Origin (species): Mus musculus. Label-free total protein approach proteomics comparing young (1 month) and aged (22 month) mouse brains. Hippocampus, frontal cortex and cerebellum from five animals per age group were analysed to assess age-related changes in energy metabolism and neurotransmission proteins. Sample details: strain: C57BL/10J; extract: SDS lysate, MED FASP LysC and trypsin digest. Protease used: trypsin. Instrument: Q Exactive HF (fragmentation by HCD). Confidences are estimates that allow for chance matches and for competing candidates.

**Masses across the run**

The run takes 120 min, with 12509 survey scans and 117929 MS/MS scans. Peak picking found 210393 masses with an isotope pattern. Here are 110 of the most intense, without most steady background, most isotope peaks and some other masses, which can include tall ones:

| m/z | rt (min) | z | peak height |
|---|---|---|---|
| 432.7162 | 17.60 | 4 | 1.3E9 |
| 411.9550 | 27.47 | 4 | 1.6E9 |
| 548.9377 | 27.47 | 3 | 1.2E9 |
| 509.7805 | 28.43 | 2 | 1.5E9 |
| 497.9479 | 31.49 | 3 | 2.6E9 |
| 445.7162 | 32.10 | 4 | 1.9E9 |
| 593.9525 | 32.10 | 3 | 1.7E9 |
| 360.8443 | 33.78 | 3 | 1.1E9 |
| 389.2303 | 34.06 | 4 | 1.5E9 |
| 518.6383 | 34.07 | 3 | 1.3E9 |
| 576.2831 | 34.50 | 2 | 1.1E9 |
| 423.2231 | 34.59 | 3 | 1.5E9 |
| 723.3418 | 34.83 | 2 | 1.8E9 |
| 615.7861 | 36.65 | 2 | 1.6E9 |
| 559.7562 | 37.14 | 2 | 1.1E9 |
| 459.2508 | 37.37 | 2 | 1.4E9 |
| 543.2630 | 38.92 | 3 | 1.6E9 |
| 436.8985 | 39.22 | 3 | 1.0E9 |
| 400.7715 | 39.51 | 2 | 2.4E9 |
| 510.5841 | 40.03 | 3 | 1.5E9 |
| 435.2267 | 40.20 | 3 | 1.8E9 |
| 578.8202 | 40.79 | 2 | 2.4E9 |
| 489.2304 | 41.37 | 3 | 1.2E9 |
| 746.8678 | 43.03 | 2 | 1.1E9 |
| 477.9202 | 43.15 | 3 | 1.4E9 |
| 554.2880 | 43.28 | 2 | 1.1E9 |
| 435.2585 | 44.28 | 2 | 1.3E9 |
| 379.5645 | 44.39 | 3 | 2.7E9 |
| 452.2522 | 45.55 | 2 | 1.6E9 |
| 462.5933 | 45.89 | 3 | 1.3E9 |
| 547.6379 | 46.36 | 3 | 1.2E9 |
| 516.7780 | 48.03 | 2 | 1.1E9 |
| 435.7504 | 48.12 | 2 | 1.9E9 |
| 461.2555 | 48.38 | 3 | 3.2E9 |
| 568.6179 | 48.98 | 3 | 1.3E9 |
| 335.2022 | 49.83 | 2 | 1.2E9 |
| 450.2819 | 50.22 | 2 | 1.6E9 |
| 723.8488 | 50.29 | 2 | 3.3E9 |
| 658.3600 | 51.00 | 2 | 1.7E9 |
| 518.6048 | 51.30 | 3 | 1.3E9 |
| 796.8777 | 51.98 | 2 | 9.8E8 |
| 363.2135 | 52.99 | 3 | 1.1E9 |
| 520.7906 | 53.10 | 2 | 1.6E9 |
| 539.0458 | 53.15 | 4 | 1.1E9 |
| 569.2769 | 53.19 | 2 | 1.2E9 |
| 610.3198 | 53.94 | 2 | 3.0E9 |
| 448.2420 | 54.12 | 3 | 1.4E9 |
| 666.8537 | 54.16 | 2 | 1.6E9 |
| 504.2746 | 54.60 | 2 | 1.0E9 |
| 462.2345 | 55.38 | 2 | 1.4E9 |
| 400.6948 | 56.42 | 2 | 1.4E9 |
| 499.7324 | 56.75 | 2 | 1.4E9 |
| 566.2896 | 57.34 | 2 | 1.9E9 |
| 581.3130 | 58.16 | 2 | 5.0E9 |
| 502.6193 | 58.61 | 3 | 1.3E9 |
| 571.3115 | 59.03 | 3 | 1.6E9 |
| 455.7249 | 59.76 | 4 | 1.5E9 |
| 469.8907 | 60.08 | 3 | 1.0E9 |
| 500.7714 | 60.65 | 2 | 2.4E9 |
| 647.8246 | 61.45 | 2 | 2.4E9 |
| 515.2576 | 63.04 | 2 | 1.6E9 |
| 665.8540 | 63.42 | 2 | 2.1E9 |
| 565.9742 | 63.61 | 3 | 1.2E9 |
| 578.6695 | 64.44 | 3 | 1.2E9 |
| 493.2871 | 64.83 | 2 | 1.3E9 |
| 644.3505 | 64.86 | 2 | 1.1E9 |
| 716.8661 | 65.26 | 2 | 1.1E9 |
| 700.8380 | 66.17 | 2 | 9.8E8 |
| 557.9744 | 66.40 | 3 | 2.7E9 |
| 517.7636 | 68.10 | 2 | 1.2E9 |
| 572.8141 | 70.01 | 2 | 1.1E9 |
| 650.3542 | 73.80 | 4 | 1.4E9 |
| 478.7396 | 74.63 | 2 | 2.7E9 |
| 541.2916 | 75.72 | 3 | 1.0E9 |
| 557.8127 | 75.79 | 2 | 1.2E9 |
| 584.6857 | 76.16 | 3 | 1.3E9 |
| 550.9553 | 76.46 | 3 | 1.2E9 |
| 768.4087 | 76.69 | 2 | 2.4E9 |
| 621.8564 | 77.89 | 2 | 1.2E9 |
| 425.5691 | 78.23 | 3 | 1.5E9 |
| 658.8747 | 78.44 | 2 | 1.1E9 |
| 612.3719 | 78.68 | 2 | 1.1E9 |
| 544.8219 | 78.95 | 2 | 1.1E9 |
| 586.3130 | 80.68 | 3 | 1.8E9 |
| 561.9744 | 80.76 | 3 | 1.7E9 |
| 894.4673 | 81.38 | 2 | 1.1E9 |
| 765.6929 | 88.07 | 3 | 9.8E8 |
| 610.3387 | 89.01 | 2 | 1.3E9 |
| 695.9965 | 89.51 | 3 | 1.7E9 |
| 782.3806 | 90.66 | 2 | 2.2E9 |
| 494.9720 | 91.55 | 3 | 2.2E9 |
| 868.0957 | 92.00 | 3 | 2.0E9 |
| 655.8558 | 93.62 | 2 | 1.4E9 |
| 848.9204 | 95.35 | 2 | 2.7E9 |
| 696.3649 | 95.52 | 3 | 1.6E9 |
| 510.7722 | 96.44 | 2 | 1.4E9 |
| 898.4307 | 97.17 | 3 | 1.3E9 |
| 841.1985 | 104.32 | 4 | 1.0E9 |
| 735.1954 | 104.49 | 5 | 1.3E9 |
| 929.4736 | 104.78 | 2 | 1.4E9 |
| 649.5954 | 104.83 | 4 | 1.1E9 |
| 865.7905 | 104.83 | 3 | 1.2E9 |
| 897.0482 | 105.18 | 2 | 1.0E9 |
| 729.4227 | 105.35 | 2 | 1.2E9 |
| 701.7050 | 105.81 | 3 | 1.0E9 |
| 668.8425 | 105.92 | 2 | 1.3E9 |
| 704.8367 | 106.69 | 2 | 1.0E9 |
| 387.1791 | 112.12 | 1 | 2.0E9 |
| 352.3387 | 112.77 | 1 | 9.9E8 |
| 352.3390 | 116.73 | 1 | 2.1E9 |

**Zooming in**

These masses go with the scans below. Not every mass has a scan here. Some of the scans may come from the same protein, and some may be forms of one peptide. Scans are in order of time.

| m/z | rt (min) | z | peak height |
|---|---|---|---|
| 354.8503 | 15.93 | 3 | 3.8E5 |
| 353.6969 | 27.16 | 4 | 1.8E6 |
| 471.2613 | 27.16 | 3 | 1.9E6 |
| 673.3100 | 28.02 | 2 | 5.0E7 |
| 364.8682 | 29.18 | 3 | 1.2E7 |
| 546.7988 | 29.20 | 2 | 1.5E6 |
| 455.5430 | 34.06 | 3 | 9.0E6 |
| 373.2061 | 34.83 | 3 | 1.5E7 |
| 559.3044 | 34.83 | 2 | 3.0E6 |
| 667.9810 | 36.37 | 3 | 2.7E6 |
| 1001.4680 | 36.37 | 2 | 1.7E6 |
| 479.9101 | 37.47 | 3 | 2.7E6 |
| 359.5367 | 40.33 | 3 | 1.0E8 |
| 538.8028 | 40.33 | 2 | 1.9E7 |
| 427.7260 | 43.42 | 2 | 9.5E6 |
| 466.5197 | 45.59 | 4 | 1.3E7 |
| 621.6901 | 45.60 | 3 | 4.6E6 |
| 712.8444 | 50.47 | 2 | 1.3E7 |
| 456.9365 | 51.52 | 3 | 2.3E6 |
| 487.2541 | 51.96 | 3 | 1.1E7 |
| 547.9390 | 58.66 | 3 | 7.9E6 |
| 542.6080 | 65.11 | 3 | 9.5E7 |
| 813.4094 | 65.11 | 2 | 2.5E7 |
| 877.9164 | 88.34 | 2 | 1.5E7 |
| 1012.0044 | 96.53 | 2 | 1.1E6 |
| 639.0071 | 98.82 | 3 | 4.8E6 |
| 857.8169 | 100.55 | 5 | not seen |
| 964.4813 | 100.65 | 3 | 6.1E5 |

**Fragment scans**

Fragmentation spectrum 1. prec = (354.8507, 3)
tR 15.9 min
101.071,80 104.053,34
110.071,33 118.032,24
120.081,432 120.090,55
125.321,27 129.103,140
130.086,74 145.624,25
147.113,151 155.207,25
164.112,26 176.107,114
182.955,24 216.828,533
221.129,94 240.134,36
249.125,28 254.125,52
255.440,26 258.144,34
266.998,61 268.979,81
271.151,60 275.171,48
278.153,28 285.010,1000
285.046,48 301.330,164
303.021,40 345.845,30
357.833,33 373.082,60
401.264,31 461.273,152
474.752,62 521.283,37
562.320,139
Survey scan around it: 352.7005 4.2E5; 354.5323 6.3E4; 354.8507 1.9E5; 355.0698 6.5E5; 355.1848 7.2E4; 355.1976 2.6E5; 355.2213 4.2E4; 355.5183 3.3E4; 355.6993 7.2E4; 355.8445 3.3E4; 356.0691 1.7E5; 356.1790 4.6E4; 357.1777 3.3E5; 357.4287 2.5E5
Suggested sequence: no reliable match

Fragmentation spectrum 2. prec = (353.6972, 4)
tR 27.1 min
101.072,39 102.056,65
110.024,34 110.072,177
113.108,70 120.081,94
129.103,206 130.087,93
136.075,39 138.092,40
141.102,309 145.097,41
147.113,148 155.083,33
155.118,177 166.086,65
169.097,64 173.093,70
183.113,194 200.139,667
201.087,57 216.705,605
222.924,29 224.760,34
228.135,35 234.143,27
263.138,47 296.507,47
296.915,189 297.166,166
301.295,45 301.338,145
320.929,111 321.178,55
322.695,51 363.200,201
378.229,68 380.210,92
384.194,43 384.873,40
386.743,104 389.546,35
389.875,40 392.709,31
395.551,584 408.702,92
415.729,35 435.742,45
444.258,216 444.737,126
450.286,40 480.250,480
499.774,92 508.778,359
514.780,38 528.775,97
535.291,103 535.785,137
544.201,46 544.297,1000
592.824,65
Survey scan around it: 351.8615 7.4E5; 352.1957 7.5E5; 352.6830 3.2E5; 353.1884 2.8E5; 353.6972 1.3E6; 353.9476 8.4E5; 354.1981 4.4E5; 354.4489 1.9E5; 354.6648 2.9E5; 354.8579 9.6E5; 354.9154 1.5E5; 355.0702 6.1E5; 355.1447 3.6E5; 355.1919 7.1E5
Suggested sequence: NLPAEDRALREK - 99%
Protein: PALM2-AKAP2 fusion protein (Pakap, O54931)
Peak assignments: y9 2+ 544.30; a2 200.14; y10 3+ 395.55; y8 2+ 508.78; int(PA-CO) 141.10; y7 2+ 444.26; y1-H2O 129.10; y9 3+ 363.20; y10 4+ 296.92; y10 4+ M+1 297.17; y1 147.11; y9-NH3 2+ 535.79; y6 2+ 386.74; y9-H2O 2+ 535.29; y1-NH3 130.09; y8-H2O 2+ 499.77; int(AE-CO) 173.09; y6-NH3 2+ 378.23; imm E 102.06; y10 2+ 592.82; int(PA) 169.10; int(AE) 201.09; y7 3+ 296.51; y7-NH3 2+ 435.74; b2 228.14

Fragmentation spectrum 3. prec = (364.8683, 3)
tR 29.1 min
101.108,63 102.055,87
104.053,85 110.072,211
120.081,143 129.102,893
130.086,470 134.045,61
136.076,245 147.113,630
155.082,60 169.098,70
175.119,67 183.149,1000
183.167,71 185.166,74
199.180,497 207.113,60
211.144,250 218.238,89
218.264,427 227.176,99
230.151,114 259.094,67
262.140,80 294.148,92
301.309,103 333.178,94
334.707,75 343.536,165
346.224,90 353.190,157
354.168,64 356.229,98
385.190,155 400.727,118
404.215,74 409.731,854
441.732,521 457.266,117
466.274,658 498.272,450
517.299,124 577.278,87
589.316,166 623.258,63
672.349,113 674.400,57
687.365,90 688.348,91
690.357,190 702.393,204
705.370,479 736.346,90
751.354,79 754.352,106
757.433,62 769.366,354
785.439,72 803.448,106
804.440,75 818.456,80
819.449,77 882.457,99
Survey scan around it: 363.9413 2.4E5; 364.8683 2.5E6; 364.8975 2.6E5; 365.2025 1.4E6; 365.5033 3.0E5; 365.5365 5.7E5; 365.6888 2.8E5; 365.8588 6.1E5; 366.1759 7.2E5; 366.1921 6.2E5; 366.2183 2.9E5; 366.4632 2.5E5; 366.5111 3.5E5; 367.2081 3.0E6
Suggested sequence: PLISRTMM[Oxidation]K - 90%; or PLISRTM[Oxidation]MK - 10%
Protein: Plasma membrane calcium-transporting ATPase 1 (Atp2b1, G5E829) (or a close relative)
Peak assignments for the first candidate: a2 183.15; y1-H2O 129.10; y7-CH4SO 2+ 409.73; y8-CH4SO 2+ 466.27; y1 147.11; y7 2+ 441.73; y6-CH4SO 705.37; y1-NH3 130.09; y8 2+ 498.27; y6 769.37; b2 211.14; precursor-CH4SO 3+ 343.54; y6-CH4SO 2+ 353.19; y6 2+ 385.19; y2-CH4SO 230.15; y7 882.46; y2 294.15; imm M 104.05; y7-CH4SO 818.46; y6-H2O 751.35; b6 2+ 334.71; imm K 101.11

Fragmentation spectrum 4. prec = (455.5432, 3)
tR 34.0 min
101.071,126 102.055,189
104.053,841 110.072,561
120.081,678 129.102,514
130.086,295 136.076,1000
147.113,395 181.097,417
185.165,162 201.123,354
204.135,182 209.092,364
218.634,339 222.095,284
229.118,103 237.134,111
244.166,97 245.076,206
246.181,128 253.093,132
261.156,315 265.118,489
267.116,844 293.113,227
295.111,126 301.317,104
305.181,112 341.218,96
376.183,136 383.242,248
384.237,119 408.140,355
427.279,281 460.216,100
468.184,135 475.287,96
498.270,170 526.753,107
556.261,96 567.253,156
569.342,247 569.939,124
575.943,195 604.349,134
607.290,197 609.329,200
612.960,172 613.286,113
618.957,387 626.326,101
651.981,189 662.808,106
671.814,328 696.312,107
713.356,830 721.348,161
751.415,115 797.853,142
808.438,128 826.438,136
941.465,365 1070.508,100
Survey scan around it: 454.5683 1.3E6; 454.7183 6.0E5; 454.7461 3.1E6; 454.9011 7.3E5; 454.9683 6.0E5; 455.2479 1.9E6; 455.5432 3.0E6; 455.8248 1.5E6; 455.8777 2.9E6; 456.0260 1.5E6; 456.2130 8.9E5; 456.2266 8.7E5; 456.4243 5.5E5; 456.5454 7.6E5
Suggested sequence: MYEDISQDHVK - 99%
Protein: Ubiquitin-like-conjugating enzyme ATG3 (Atg3, Q9CPX6)
Peak assignments: imm Y 136.08; a2 267.12; imm M 104.05; y6 713.36; imm H 110.07; y1-H2O 129.10; y1 147.11; y8 941.47; int(YED) 408.14; y1-NH3 130.09; y3 383.24; imm E 102.06; y4 498.27; y7 826.44; int(SQDH) 468.18; y2 246.18; y7-H2O 808.44; imm Q 101.07; b2 295.11; y9-H2O 2+ 526.75; y5 626.33; y9 1070.51

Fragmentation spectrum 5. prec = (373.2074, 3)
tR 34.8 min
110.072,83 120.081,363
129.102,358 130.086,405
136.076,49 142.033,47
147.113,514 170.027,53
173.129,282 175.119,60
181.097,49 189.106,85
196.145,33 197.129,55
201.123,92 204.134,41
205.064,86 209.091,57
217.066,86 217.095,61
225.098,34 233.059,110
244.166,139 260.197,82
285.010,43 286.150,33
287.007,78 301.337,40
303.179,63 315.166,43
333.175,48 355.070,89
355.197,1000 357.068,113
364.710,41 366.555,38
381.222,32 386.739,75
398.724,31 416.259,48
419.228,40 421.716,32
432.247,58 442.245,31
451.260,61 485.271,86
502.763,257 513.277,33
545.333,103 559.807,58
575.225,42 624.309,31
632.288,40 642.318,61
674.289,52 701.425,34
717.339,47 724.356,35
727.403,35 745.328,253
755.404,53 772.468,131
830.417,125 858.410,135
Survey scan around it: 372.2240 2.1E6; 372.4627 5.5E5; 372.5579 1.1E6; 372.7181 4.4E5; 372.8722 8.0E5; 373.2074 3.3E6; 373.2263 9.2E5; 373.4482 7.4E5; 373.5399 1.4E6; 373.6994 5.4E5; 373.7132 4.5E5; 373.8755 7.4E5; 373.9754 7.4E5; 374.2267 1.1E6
Suggested sequence: ICEADRVAIK - 99%
Protein: Exportin-2 (Cse1l, Q9ERK4)
Peak assignments: y1 147.11; y1-NH3 130.09; y1-H2O 129.10; y9 2+ 502.76; b8 858.41; y7 772.47; a8 830.42; a2 189.11; y2 260.20; y7 2+ 386.74; y8 2+ 451.26; y6 701.43

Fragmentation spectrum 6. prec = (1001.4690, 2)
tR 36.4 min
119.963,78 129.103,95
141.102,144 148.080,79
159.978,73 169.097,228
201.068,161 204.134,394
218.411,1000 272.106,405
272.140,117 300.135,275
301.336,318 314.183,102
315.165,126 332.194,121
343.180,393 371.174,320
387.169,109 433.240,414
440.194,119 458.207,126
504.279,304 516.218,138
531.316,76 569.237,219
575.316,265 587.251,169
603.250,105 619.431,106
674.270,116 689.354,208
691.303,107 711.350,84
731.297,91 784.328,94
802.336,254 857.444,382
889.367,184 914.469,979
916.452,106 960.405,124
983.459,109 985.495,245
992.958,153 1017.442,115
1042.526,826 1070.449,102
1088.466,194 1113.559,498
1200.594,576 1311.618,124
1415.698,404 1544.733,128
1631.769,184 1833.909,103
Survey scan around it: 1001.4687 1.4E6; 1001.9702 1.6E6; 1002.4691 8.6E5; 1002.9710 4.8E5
Suggested sequence: APCVSESQSAGAGPANAATQGK - 99%
Protein: PALM2-AKAP2 fusion protein (Pakap, O54931)
Peak assignments: y10 914.47; y12 1042.53; y14 1200.59; y13 1113.56; y4 433.24; b3 272.11; y16 1415.70; y2 204.13; a4 343.18; y9 857.44; b4 371.17; y5 504.28; int(PCV) 300.14; y6 575.32; b8 802.34; y11 985.50; b2 169.10; b6-H2O 569.24; y7 689.35; b12 1088.47; y18 1631.77; b9 889.37; b6 587.25; int(PC) 201.07; precursor-NH3 2+ 992.96; a2 141.10; y17 1544.73; y3-NH3 315.17; b5 458.21; y15-NH3 1311.62; b10 960.41; y3 332.19; b5-H2O 440.19; b7 674.27; b11 1017.44; int(PCVS) 387.17; b12-H2O 1070.45; y3-H2O 314.18; y1-H2O 129.10; b8-H2O 784.33

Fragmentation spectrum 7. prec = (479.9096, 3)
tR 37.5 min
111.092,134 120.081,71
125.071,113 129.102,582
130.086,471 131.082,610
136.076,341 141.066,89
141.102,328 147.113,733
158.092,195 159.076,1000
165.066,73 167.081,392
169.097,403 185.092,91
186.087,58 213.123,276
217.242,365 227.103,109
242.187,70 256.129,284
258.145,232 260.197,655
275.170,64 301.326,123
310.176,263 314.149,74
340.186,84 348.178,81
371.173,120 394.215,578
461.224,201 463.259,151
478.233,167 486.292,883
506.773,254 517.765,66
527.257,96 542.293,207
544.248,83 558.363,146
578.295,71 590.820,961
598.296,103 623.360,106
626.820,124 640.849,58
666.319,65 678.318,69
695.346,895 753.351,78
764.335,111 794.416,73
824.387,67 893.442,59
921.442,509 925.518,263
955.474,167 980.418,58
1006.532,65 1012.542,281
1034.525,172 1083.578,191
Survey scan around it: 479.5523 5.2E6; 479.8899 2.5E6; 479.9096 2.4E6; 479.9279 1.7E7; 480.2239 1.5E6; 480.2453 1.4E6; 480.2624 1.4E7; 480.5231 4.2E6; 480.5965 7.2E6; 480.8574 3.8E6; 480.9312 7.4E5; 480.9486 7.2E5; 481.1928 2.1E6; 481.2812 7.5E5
Suggested sequence: NAPSLPSRTTCYK - 85%
Protein: PALM2-AKAP2 fusion protein (Pakap, O54931)
Peak assignments: y1 147.11; y1-H2O 129.10; y1-NH3 130.09; imm Y 136.08; y2 310.18; a2 158.09; y8 2+ 478.23; y8 955.47; y11 2+ 626.82; y10 2+ 578.30; b2 186.09

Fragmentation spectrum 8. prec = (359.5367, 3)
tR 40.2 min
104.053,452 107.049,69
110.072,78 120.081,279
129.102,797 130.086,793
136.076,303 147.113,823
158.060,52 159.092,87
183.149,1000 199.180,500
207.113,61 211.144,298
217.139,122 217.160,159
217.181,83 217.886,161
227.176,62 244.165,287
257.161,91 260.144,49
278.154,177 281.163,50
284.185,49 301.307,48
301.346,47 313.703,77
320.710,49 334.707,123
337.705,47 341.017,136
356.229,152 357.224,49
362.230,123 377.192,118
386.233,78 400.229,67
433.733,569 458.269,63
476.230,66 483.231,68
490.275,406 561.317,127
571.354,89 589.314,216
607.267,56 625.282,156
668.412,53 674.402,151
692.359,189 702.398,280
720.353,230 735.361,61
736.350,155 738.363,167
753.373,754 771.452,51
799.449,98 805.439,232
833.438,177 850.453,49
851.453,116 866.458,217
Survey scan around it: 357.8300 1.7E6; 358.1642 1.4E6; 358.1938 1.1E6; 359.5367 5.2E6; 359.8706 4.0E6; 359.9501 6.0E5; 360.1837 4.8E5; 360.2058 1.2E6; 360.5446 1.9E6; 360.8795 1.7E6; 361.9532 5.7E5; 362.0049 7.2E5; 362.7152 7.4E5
Against scan 3, this peptide measures about 15.99 Da lighter. Shared peaks include scan 3's b2, b6 2+ and y1. Shifted by that mass, divided by the ion's charge: that scan's y2 to 278.15, y6 to 753.37, y6 2+ to 377.19, y7 to 866.46, y7 2+ to 433.73.
Suggested sequence: PLISRTMMK - 99%
Protein: Plasma membrane calcium-transporting ATPase 1 (Atp2b1, G5E829) (or a close relative)
Peak assignments: a2 183.15; y1 147.11; y1-H2O 129.10; y1-NH3 130.09; y6 753.37; y7 2+ 433.73; int(LI-CO) 199.18; imm M 104.05; y8 2+ 490.28; b2 211.14; y7 866.46; y2 278.15; y6-NH3 736.35; b6 2+ 334.71; y6 2+ 377.19; b7 799.45; b7 2+ 400.23; int(SRTM) 476.23; int(ISRT) 458.27; int(LI) 227.18; y6-H2O 735.36; b6 668.41; a7 771.45; y2-H2O 260.14; int(ISR) 357.22; b5 2+ 284.19

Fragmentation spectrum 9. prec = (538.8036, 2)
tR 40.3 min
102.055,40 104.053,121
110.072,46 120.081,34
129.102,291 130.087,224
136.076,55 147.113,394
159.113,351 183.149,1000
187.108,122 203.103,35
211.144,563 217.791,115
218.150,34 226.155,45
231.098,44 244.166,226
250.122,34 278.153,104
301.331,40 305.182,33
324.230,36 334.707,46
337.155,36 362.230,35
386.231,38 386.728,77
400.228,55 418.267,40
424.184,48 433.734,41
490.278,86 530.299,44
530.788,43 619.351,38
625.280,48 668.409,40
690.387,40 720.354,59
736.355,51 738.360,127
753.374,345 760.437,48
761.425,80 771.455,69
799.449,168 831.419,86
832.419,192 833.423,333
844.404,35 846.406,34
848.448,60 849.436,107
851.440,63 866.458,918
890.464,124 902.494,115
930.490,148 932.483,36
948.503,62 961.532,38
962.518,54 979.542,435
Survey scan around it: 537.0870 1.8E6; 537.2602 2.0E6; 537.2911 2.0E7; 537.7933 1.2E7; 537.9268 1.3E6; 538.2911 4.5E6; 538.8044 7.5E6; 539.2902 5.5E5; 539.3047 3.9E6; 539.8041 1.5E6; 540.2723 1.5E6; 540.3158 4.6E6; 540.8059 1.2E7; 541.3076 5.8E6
Same neutral mass as scan 8, at another charge and at about the same time. Recurring here: that scan's b7, b7 2+, y1, y2, y6, y7, y7 2+ and y8 2+.
Suggested sequence: PLISRTMMK - 99%
Protein: Plasma membrane calcium-transporting ATPase 1 (Atp2b1, G5E829) (or a close relative)
Peak assignments: a2 183.15; y7 866.46; b2 211.14; y8 979.54; y1 147.11; y6 753.37; y1-H2O 129.10; y1-NH3 130.09; b7 799.45; b8 930.49; imm M 104.05; a8 902.49; y7-NH3 849.44; y2 278.15; y8 2+ 490.28; a7 771.46; y7-H2O 848.45; b7 2+ 400.23; y8-NH3 962.52; y6-NH3 736.36; b6 2+ 334.71; y7 2+ 433.73; b6 668.41; y8-H2O 961.53; b3 324.23

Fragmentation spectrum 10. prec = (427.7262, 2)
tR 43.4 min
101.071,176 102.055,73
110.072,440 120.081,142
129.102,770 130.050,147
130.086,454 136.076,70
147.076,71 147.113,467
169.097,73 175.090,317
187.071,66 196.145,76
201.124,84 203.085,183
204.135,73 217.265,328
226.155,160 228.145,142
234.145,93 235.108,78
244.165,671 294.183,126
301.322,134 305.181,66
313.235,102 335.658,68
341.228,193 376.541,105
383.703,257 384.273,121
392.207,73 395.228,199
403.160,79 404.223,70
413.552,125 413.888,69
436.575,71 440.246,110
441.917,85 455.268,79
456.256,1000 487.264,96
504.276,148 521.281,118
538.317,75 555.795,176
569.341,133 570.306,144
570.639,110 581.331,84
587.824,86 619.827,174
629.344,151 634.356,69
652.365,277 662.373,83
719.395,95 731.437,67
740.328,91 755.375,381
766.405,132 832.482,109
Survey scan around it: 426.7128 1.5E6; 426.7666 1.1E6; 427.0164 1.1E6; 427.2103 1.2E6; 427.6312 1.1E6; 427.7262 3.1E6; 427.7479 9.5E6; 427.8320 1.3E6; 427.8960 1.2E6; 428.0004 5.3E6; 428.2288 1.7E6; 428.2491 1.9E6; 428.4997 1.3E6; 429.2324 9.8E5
Suggested sequence: VCASVTFK - 99%
Protein: Exportin-2 (Cse1l, Q9ERK4)
Peak assignments: y1-H2O 129.10; y1 147.11; y1-NH3 130.09; y7 755.38; a2 175.09; y6 652.37; y3 395.23; b2 203.09; imm F 120.08; y2 294.18; y5 581.33; y6-H2O 634.36

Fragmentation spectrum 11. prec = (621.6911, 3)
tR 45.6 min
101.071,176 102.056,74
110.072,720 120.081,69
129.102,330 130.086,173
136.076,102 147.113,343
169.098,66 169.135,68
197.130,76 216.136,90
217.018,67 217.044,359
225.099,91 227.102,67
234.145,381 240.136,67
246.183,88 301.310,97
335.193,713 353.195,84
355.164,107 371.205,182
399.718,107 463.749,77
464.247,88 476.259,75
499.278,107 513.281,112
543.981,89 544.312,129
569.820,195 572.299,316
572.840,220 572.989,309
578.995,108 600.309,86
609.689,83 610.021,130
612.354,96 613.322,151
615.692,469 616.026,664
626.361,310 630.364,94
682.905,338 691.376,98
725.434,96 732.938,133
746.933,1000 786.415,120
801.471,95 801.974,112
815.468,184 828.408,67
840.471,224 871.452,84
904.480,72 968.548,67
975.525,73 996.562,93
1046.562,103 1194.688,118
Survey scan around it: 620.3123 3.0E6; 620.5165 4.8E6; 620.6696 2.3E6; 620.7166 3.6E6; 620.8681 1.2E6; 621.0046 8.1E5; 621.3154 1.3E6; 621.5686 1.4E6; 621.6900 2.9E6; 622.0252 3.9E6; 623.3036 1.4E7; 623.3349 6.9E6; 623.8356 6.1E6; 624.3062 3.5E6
Suggested sequence: RRQLDEQVLLLQHSK - 99%
Protein: PALM2-AKAP2 fusion protein (Pakap, O54931)
Peak assignments: b12 2+ 746.93; imm H 110.07; b5 2+ 335.19; precursor-NH3 3+ 616.03; precursor-H2O 3+ 615.69; y2 234.15; y1 147.11; b11 2+ 682.91; y1-H2O 129.10; b10 2+ 626.36; b9 2+ 569.82; b13 2+ 815.47; y3 371.21; imm Q 101.07; y1-NH3 130.09; y10 1194.69; b8 2+ 513.28; b6 2+ 399.72; y6 725.43; y5 612.35; int(HS) 225.10; y2-H2O 216.14; b7 2+ M+1 464.25; y3-H2O 353.20; b7 2+ 463.75; imm E 102.06

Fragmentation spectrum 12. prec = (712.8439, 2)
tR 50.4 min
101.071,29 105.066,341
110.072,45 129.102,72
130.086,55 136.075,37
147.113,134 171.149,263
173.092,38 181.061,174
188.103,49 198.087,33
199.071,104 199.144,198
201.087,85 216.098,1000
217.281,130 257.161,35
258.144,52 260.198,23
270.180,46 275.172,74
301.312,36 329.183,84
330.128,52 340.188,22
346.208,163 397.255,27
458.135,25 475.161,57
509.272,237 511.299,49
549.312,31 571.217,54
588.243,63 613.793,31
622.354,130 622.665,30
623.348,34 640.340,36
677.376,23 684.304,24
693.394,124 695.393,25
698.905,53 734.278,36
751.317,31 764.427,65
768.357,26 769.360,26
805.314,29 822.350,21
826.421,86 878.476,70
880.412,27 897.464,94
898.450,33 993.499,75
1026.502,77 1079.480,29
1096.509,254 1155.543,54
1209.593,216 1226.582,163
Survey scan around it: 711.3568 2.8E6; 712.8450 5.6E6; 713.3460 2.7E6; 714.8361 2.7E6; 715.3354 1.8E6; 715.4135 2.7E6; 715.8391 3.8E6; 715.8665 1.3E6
Suggested sequence: SQICDNAALYAQK - 99%
Protein: Exportin-2 (Cse1l, Q9ERK4)
Peak assignments: b2 216.10; y10 1096.51; y4 509.27; y11 1209.59; y3 346.21; y1 147.11; y5 622.35; y6 693.39; b2-NH3 199.07; b3 329.18; y9 993.50; y2 275.17; y1-H2O 129.10; y8 878.48; y7 764.43; y1-NH3 130.09; y2-NH3 258.14; a2 188.10; imm Y 136.08; y2-H2O 257.16; b2-H2O 198.09; b10 1079.48; imm Q 101.07

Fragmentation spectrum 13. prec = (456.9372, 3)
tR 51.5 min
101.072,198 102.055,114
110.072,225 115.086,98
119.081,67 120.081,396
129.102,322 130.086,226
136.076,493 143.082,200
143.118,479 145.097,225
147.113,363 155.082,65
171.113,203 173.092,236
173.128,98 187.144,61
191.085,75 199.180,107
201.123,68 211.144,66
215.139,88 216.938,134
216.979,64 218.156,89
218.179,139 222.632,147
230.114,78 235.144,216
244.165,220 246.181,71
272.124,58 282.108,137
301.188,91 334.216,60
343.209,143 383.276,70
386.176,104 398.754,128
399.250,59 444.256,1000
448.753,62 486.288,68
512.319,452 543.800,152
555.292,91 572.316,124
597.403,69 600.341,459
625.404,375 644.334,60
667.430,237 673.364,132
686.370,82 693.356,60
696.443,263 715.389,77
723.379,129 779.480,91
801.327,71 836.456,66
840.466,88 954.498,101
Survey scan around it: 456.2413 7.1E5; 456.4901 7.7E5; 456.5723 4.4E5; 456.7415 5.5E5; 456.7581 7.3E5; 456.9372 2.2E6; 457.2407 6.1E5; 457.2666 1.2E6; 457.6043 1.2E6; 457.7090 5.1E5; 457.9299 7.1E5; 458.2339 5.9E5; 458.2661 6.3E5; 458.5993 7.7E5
Suggested sequence: RLLELATQPART - 99%
Protein: Transmembrane protein 192 (Tmem192, Q9CXT7)
Peak assignments: y4 444.26; b4 512.32; b5 625.40; b6 696.44; imm Q 101.07; y4 2+ 222.63; y6 673.36; y5 572.32; y1-H2O 102.06; b7-H2O 779.48; y5-NH3 555.29; y8-NH3 840.47; b3 383.28; b7 2+ 399.25

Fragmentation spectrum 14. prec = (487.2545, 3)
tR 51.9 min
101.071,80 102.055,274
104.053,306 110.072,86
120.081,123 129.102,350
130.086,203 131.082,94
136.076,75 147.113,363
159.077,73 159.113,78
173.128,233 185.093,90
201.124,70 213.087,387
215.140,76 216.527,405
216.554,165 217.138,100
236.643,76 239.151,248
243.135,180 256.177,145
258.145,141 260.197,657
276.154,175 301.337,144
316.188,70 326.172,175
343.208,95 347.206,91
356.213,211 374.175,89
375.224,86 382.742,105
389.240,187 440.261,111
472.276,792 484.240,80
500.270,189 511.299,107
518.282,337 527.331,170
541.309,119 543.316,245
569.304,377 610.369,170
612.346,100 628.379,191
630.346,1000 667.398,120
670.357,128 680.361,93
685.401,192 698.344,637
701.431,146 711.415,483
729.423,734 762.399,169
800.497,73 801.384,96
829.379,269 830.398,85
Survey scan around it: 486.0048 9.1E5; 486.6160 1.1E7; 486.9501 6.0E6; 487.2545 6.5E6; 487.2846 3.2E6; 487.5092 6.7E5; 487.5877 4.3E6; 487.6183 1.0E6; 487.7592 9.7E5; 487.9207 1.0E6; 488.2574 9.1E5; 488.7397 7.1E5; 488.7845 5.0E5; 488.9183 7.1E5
Suggested sequence: VRPSEEMIELEK - 99%
Protein: PALM2-AKAP2 fusion protein (Pakap, O54931)
Peak assignments: b6 698.34; b5 569.30; y1 147.11; y1-H2O 129.10; y4 518.28; imm M 104.05; imm E 102.06; b7 829.38; b2-NH3 239.15; y1-NH3 130.09; y4-H2O 500.27; y3 389.24; y2 276.15; y6 762.40; b2 256.18; y2-H2O 258.15; b2-NH3 2+ 120.08; a5 541.31; b4 440.26; int(EMI) 374.18; y5 2+ 316.19
Likely also present: VSRLATTVSAPDLK (3+, m/z 486.62): y2 260.20; b3 343.21; y3 375.22; y4 472.28; b5 527.33; y5 543.32; b6 628.38; y6 630.35; b7 729.42

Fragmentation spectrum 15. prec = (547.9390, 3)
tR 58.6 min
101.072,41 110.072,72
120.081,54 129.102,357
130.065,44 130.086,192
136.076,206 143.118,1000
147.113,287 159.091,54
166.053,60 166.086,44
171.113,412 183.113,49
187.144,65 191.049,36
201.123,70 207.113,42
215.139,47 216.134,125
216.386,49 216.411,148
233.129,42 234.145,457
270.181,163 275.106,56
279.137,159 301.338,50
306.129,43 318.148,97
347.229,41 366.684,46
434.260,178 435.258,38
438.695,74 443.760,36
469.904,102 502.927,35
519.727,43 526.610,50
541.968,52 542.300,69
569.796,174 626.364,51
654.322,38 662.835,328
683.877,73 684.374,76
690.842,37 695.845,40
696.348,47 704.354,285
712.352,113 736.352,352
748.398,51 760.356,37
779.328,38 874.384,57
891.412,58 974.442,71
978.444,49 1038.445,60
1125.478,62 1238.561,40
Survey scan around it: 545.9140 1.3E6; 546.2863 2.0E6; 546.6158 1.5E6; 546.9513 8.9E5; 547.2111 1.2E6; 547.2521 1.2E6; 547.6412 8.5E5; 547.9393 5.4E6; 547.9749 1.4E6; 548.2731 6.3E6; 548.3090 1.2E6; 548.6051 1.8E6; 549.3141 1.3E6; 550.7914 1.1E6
Suggested sequence: AVM[Oxidation]WGRNVYDSISK - 99%
Protein: Plasma membrane calcium-transporting ATPase 1 (Atp2b1, G5E829) (or a close relative)
Peak assignments: a2 143.12; y2 234.15; b2 171.11; y1-H2O 129.10; y12 2+ 736.35; y11 2+ 662.84; y1 147.11; y12-CH4SO 2+ 704.35; imm Y 136.08; y1-NH3 130.09; y4 434.26; y10 2+ 569.80; y2-H2O 216.13; y6 712.35; b3 318.15; int(SI) 201.12; imm W 159.09; precursor-CH4SO 3+ 526.61; int(SI-H2O) 183.11; y3 347.23; y11-NH3 2+ 654.32

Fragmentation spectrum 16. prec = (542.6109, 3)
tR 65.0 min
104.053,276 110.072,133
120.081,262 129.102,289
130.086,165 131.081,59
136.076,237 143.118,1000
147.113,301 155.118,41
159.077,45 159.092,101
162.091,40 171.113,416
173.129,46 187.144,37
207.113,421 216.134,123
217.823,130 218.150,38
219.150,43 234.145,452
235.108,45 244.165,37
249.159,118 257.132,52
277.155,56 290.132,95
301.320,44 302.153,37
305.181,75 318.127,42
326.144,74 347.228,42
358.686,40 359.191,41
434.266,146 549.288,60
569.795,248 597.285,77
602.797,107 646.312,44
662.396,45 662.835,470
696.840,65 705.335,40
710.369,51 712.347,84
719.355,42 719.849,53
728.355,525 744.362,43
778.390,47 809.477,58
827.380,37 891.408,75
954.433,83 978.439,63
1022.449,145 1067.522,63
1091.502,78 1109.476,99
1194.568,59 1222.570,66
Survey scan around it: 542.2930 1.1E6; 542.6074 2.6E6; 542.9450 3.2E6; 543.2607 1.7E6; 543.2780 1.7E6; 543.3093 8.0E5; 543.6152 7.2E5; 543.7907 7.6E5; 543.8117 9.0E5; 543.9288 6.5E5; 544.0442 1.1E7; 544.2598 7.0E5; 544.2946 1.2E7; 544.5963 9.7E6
Relative to scan 15, this peptide measures about 15.98 Da lighter. Recurring here: that scan's b2, y1, y2, y3, y6, y10 2+ and y11 2+. Shifted by that mass, divided by the ion's charge: that scan's y12 2+ to 728.36.
Suggested sequence: AVMWGRNVYDSISK - 99%
Protein: Plasma membrane calcium-transporting ATPase 1 (Atp2b1, G5E829) (or a close relative)
Peak assignments: a2 143.12; y12 2+ 728.36; y11 2+ 662.84; y2 234.15; b2 171.11; y1 147.11; y1-H2O 129.10; imm M 104.05; y10 2+ 569.80; imm Y 136.08; y1-NH3 130.09; y2-H2O 216.13; imm W 159.09; int(MW-CO) 290.13; y6 712.35; b12 2+ 696.84; y5 549.29; y12-NH3 2+ 719.85; int(MW) 318.13; y12-H2O 2+ 719.36; y3 347.23; b3 302.15

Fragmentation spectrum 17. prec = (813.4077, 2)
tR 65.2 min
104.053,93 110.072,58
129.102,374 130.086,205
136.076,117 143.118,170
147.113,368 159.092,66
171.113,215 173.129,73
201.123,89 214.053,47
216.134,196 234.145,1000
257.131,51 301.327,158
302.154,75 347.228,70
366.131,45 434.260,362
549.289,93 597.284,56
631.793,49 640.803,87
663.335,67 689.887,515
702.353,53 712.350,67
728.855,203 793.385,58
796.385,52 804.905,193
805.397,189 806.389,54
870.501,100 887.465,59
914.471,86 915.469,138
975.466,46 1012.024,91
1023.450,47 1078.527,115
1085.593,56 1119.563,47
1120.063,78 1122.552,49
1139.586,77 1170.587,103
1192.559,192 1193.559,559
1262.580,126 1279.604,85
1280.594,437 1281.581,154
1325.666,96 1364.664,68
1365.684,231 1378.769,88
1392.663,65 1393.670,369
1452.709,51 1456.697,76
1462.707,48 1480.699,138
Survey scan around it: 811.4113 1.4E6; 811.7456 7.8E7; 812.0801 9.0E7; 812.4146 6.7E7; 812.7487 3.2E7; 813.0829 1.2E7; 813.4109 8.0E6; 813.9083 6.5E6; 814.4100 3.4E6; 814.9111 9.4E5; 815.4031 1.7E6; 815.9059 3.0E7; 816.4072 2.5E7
Same neutral mass as scan 16, at another charge and at about the same time. Shared peaks include that scan's b2, b3, y1, y2, y3, y5 and y6.
Suggested sequence: AVMWGRNVYDSISK - 99%
Protein: Plasma membrane calcium-transporting ATPase 1 (Atp2b1, G5E829) (or a close relative)
Peak assignments: y2 234.15; y1-H2O 129.10; y1 147.11; y4 434.26; b2 171.11; y1-NH3 130.09; y2-H2O 216.13; b10 1192.56; a2 143.12; imm Y 136.08; y5 549.29; imm M 104.05; int(SI) 201.12; b8 914.47; b3 302.15; int(SI-CO) 173.13; y3 347.23; y6 712.35; imm W 159.09; b12 1392.66; int(YDS) 366.13

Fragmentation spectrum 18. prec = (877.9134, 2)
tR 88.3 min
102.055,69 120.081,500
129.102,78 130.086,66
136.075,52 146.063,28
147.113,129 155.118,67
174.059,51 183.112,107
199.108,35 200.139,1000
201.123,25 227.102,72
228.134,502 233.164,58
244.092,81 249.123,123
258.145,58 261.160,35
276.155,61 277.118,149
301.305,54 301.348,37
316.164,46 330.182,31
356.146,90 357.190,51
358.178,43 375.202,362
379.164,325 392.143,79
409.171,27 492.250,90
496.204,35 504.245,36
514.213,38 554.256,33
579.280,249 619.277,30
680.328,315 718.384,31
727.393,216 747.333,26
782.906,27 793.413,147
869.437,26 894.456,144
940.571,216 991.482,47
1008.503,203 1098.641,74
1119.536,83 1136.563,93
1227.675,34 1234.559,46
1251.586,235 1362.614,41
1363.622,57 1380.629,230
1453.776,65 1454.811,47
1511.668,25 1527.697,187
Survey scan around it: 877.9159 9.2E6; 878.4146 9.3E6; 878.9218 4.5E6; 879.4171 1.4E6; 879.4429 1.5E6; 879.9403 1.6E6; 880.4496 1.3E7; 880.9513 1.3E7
Suggested sequence: NLFEDQNTLTSICEK - 99%
Protein: Exportin-2 (Cse1l, Q9ERK4)
Peak assignments: a2 200.14; b2 228.13; imm F 120.08; b3 375.20; y3 379.16; y6 680.33; y5 579.28; y11 1251.59; y12 1380.63; y9 1008.50; y13 1527.70; int(FE) 277.12; y7 793.41; y8 894.46; y1 147.11; int(FE-CO) 249.12; int(SI-H2O) 183.11; y10 1136.56; y4 492.25; y10-NH3 1119.54; int(DQ) 244.09; int(FED) 392.14; y1-H2O 129.10; imm E 102.06; y1-NH3 130.09; y2 276.16; int(LF-CO) 233.16; y2-H2O 258.15; y12-H2O M+1 1363.62; b3-H2O 357.19; y9-NH3 991.48; y11-NH3 1234.56; b3-NH3 358.18; y12-H2O 1362.61; b4 504.25; int(LF) 261.16; b5 619.28; b6 747.33; int(SI) 201.12

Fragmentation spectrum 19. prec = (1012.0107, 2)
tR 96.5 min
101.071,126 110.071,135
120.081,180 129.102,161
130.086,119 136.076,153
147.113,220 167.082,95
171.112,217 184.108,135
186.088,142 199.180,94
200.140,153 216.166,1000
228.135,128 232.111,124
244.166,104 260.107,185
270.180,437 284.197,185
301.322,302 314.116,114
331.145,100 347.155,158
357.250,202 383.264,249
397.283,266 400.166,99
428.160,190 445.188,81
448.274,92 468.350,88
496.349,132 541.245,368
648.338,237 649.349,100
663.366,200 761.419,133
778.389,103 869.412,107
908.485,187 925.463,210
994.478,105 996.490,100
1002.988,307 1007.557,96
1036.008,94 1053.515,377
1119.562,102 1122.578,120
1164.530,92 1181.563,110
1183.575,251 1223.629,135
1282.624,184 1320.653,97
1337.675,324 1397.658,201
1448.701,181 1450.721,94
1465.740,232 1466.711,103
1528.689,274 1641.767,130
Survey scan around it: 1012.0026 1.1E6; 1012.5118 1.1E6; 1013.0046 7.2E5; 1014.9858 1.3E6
Suggested sequence: QMANLQNTDVFICTSPIK - 90%
Protein: 5'(3')-deoxyribonucleotidase, mitochondrial (Nt5m, Q8VCE6)
Peak assignments: b5-NH3 541.25; y12 1337.68; precursor-H2O 2+ 1002.99; y6 648.34; y13 1465.74; y1 147.11; y3 357.25; b4-NH3 428.16; y8 908.49; b2 260.11; y13-NH3 1448.70; imm F 120.08; y1-H2O 129.10; y11 1223.63; y7 761.42; a1 101.07; a2 232.11; y10 1122.58; y1-NH3 130.09; b3-NH3 314.12; b3 331.15; y12-NH3 1320.65; y9 1007.56; b4 445.19

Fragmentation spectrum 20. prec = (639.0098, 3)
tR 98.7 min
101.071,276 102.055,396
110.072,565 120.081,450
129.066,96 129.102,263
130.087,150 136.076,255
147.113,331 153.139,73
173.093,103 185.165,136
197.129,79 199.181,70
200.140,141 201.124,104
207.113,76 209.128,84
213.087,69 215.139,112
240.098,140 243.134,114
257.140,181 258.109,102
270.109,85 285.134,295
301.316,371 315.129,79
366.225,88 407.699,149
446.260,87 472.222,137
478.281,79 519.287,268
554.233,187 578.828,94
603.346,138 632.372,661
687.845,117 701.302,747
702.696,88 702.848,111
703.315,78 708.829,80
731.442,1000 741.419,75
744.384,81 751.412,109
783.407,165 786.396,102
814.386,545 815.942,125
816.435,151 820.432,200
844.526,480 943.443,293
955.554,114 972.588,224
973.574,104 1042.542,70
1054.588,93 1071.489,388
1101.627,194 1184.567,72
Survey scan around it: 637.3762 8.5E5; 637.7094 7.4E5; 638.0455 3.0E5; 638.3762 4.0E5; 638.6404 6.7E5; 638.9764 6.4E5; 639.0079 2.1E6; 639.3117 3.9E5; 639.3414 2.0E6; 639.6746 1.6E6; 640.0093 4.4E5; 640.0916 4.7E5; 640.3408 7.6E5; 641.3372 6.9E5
Suggested sequence: HFGPDFLEQIVLTRDK - 99%
Protein: 5'(3')-deoxyribonucleotidase, mitochondrial (Nt5m, Q8VCE6)
Peak assignments: y6 731.44; b6 701.30; y5 632.37; imm H 110.07; b7 814.39; y7 844.53; imm F 120.08; imm E 102.06; b9 1071.49; y1 147.11; b2 285.13; b8 943.44; imm Q 101.07; y4 519.29; y1-H2O 129.10; y8 972.59; y9 1101.63; b5 554.23; a2 257.14; y1-NH3 130.09; b7 2+ 407.70; int(EQ-H2O) 240.10; b8 2+ 472.22; y14 2+ 815.94; int(LE) 243.13; y8-NH3 955.55; int(LT) 215.14; a7 786.40; int(EQ) 258.11; y6 2+ 366.23; int(GPD) 270.11; int(LT-H2O) 197.13; y8-NH3 2+ 478.28; b10 1184.57; int(PD) 213.09

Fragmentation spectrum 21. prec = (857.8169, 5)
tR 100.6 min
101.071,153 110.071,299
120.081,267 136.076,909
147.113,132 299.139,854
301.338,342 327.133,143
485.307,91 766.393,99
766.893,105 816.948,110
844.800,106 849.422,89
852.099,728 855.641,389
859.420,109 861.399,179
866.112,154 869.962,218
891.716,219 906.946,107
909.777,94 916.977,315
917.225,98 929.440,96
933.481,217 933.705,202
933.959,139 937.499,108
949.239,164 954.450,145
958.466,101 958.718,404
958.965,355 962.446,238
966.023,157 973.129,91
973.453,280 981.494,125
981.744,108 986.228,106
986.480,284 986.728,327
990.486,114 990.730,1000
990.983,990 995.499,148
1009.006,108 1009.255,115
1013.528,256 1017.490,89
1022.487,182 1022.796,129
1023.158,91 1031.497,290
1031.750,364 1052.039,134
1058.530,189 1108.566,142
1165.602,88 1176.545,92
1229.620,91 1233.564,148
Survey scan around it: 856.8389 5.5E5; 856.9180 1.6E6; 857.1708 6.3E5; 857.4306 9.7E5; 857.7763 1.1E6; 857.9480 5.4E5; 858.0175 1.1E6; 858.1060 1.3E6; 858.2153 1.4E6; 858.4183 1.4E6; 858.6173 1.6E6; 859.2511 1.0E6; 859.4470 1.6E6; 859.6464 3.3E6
Suggested sequence: YYQTPRLWLFGYDEQRQPLTVEHMYEDISQDHVK - 60%
Protein: Ubiquitin-like-conjugating enzyme ATG3 (Atg3, Q9CPX6), if the peptide is right
Peak assignments: imm Y 136.08; a2 299.14; imm H 110.07; imm F 120.08; y21 3+ 861.40; imm Q 101.07; y10 1233.56; b2 327.13; b8 1108.57; y1 147.11; y24 3+ 973.13

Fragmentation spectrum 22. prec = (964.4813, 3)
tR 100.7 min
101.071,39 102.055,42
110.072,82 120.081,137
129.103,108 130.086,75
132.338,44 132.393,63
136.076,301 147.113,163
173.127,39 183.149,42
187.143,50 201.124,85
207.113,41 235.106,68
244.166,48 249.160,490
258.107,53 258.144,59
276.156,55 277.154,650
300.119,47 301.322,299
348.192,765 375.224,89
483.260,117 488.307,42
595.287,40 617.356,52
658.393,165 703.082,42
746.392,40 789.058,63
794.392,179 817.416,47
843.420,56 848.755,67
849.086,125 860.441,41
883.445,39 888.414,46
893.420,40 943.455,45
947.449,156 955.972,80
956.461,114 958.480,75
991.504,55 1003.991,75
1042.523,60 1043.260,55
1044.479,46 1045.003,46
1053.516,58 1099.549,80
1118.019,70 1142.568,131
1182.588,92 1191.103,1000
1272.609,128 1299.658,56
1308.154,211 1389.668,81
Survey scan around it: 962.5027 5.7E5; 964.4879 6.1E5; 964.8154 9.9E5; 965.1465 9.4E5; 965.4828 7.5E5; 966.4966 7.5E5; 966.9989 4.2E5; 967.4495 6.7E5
Suggested sequence: IYAYPSNTASETGFRTVSSLEEIVEK - 99%
Protein: Transmembrane protein 192 (Tmem192, Q9CXT7)
Peak assignments: y22 2+ 1191.10; b3 348.19; b2 277.15; a2 249.16; imm Y 136.08; y24 2+ 1308.15; y1 147.11; imm F 120.08; y21 2+ 1142.57; y23 2+ 1272.61; y23 3+ M+1 849.09; y1-H2O 129.10; y22-NH3 2+ 1182.59; y3 375.22; int(TV) 201.12; y25 2+ 1389.67; y17 2+ 955.97; y1-NH3 130.09; precursor-H2O 3+ 958.48; int(YA) 235.11; y23 3+ 848.76; y2-H2O 258.14; b24-H2O 2+ 1299.66; y2 276.16; y18 2+ 991.50; y5 617.36; y4 488.31; imm E 102.06; int(YA-CO) 207.11; y6 746.39; int(TV-CO) 173.13

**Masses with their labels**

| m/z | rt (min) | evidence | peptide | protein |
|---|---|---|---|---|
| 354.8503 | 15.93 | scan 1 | unassigned | - |
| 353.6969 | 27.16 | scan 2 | NLPAEDRALREK | Pakap |
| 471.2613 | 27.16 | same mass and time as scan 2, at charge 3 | NLPAEDRALREK | Pakap |
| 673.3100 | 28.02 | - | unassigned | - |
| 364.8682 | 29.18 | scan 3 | PLISRTMM[Oxidation]K (site uncertain) | Atp2b1 (or a close relative) |
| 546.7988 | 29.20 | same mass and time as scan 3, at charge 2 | PLISRTMM[Oxidation]K (site uncertain) | Atp2b1 (or a close relative) |
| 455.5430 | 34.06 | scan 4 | MYEDISQDHVK | Atg3 |
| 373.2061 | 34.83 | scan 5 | ICEADRVAIK | Cse1l |
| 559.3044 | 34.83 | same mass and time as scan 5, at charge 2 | ICEADRVAIK | Cse1l |
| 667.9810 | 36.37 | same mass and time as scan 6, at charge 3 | APCVSESQSAGAGPANAATQGK | Pakap |
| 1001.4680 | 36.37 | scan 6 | APCVSESQSAGAGPANAATQGK | Pakap |
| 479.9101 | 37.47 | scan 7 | NAPSLPSRTTCYK | Pakap |
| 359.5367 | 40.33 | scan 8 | PLISRTMMK | Atp2b1 (or a close relative) |
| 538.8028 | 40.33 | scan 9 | PLISRTMMK | Atp2b1 (or a close relative) |
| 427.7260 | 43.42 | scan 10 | VCASVTFK | Cse1l |
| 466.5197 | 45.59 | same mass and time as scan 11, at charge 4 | RRQLDEQVLLLQHSK | Pakap |
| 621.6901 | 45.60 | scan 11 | RRQLDEQVLLLQHSK | Pakap |
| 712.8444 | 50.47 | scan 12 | SQICDNAALYAQK | Cse1l |
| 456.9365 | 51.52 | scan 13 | RLLELATQPART | Tmem192 |
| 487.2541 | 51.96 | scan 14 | VRPSEEMIELEK | Pakap |
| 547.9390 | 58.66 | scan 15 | AVM[Oxidation]WGRNVYDSISK | Atp2b1 (or a close relative) |
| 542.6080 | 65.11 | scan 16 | AVMWGRNVYDSISK | Atp2b1 (or a close relative) |
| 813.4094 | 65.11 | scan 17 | AVMWGRNVYDSISK | Atp2b1 (or a close relative) |
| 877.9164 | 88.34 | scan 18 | NLFEDQNTLTSICEK | Cse1l |
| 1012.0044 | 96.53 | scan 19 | QMANLQNTDVFICTSPIK | Nt5m |
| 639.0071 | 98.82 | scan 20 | HFGPDFLEQIVLTRDK | Nt5m |
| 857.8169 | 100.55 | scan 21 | YYQTPRLWLFGYDEQRQPLTVEHMYEDISQDHVK (uncertain) | Atg3, if the peptide is right |
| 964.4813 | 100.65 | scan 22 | IYAYPSNTASETGFRTVSSLEEIVEK | Tmem192 |

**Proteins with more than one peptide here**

- Scans 2, 6, 7, 11 and 14: 5 peptides of PALM2-AKAP2 fusion protein (Pakap, O54931). These scans cover residues 28-42, 405-416, 610-631, 859-870 and 969-981 of its 1089 residues.
- Scans 3, 8, 9, 15, 16 and 17: 2 peptides of Plasma membrane calcium-transporting ATPase 1 (Atp2b1, G5E829). These scans cover residues 841-854 and 922-930 of its 1220 residues. Each could also come from a close relative.
- Scans 5, 10, 12 and 18: 4 peptides of Exportin-2 (Cse1l, Q9ERK4). These scans cover residues 60-67, 84-93, 269-281 and 332-346 of its 971 residues.
- Scans 13 and 22: 2 peptides of Transmembrane protein 192 (Tmem192, Q9CXT7). These scans cover residues 212-237 and 255-266 of its 266 residues.
- Scans 19 and 20: 2 peptides of 5'(3')-deoxyribonucleotidase, mitochondrial (Nt5m, Q8VCE6). These scans cover residues 109-126 and 142-157 of its 220 residues.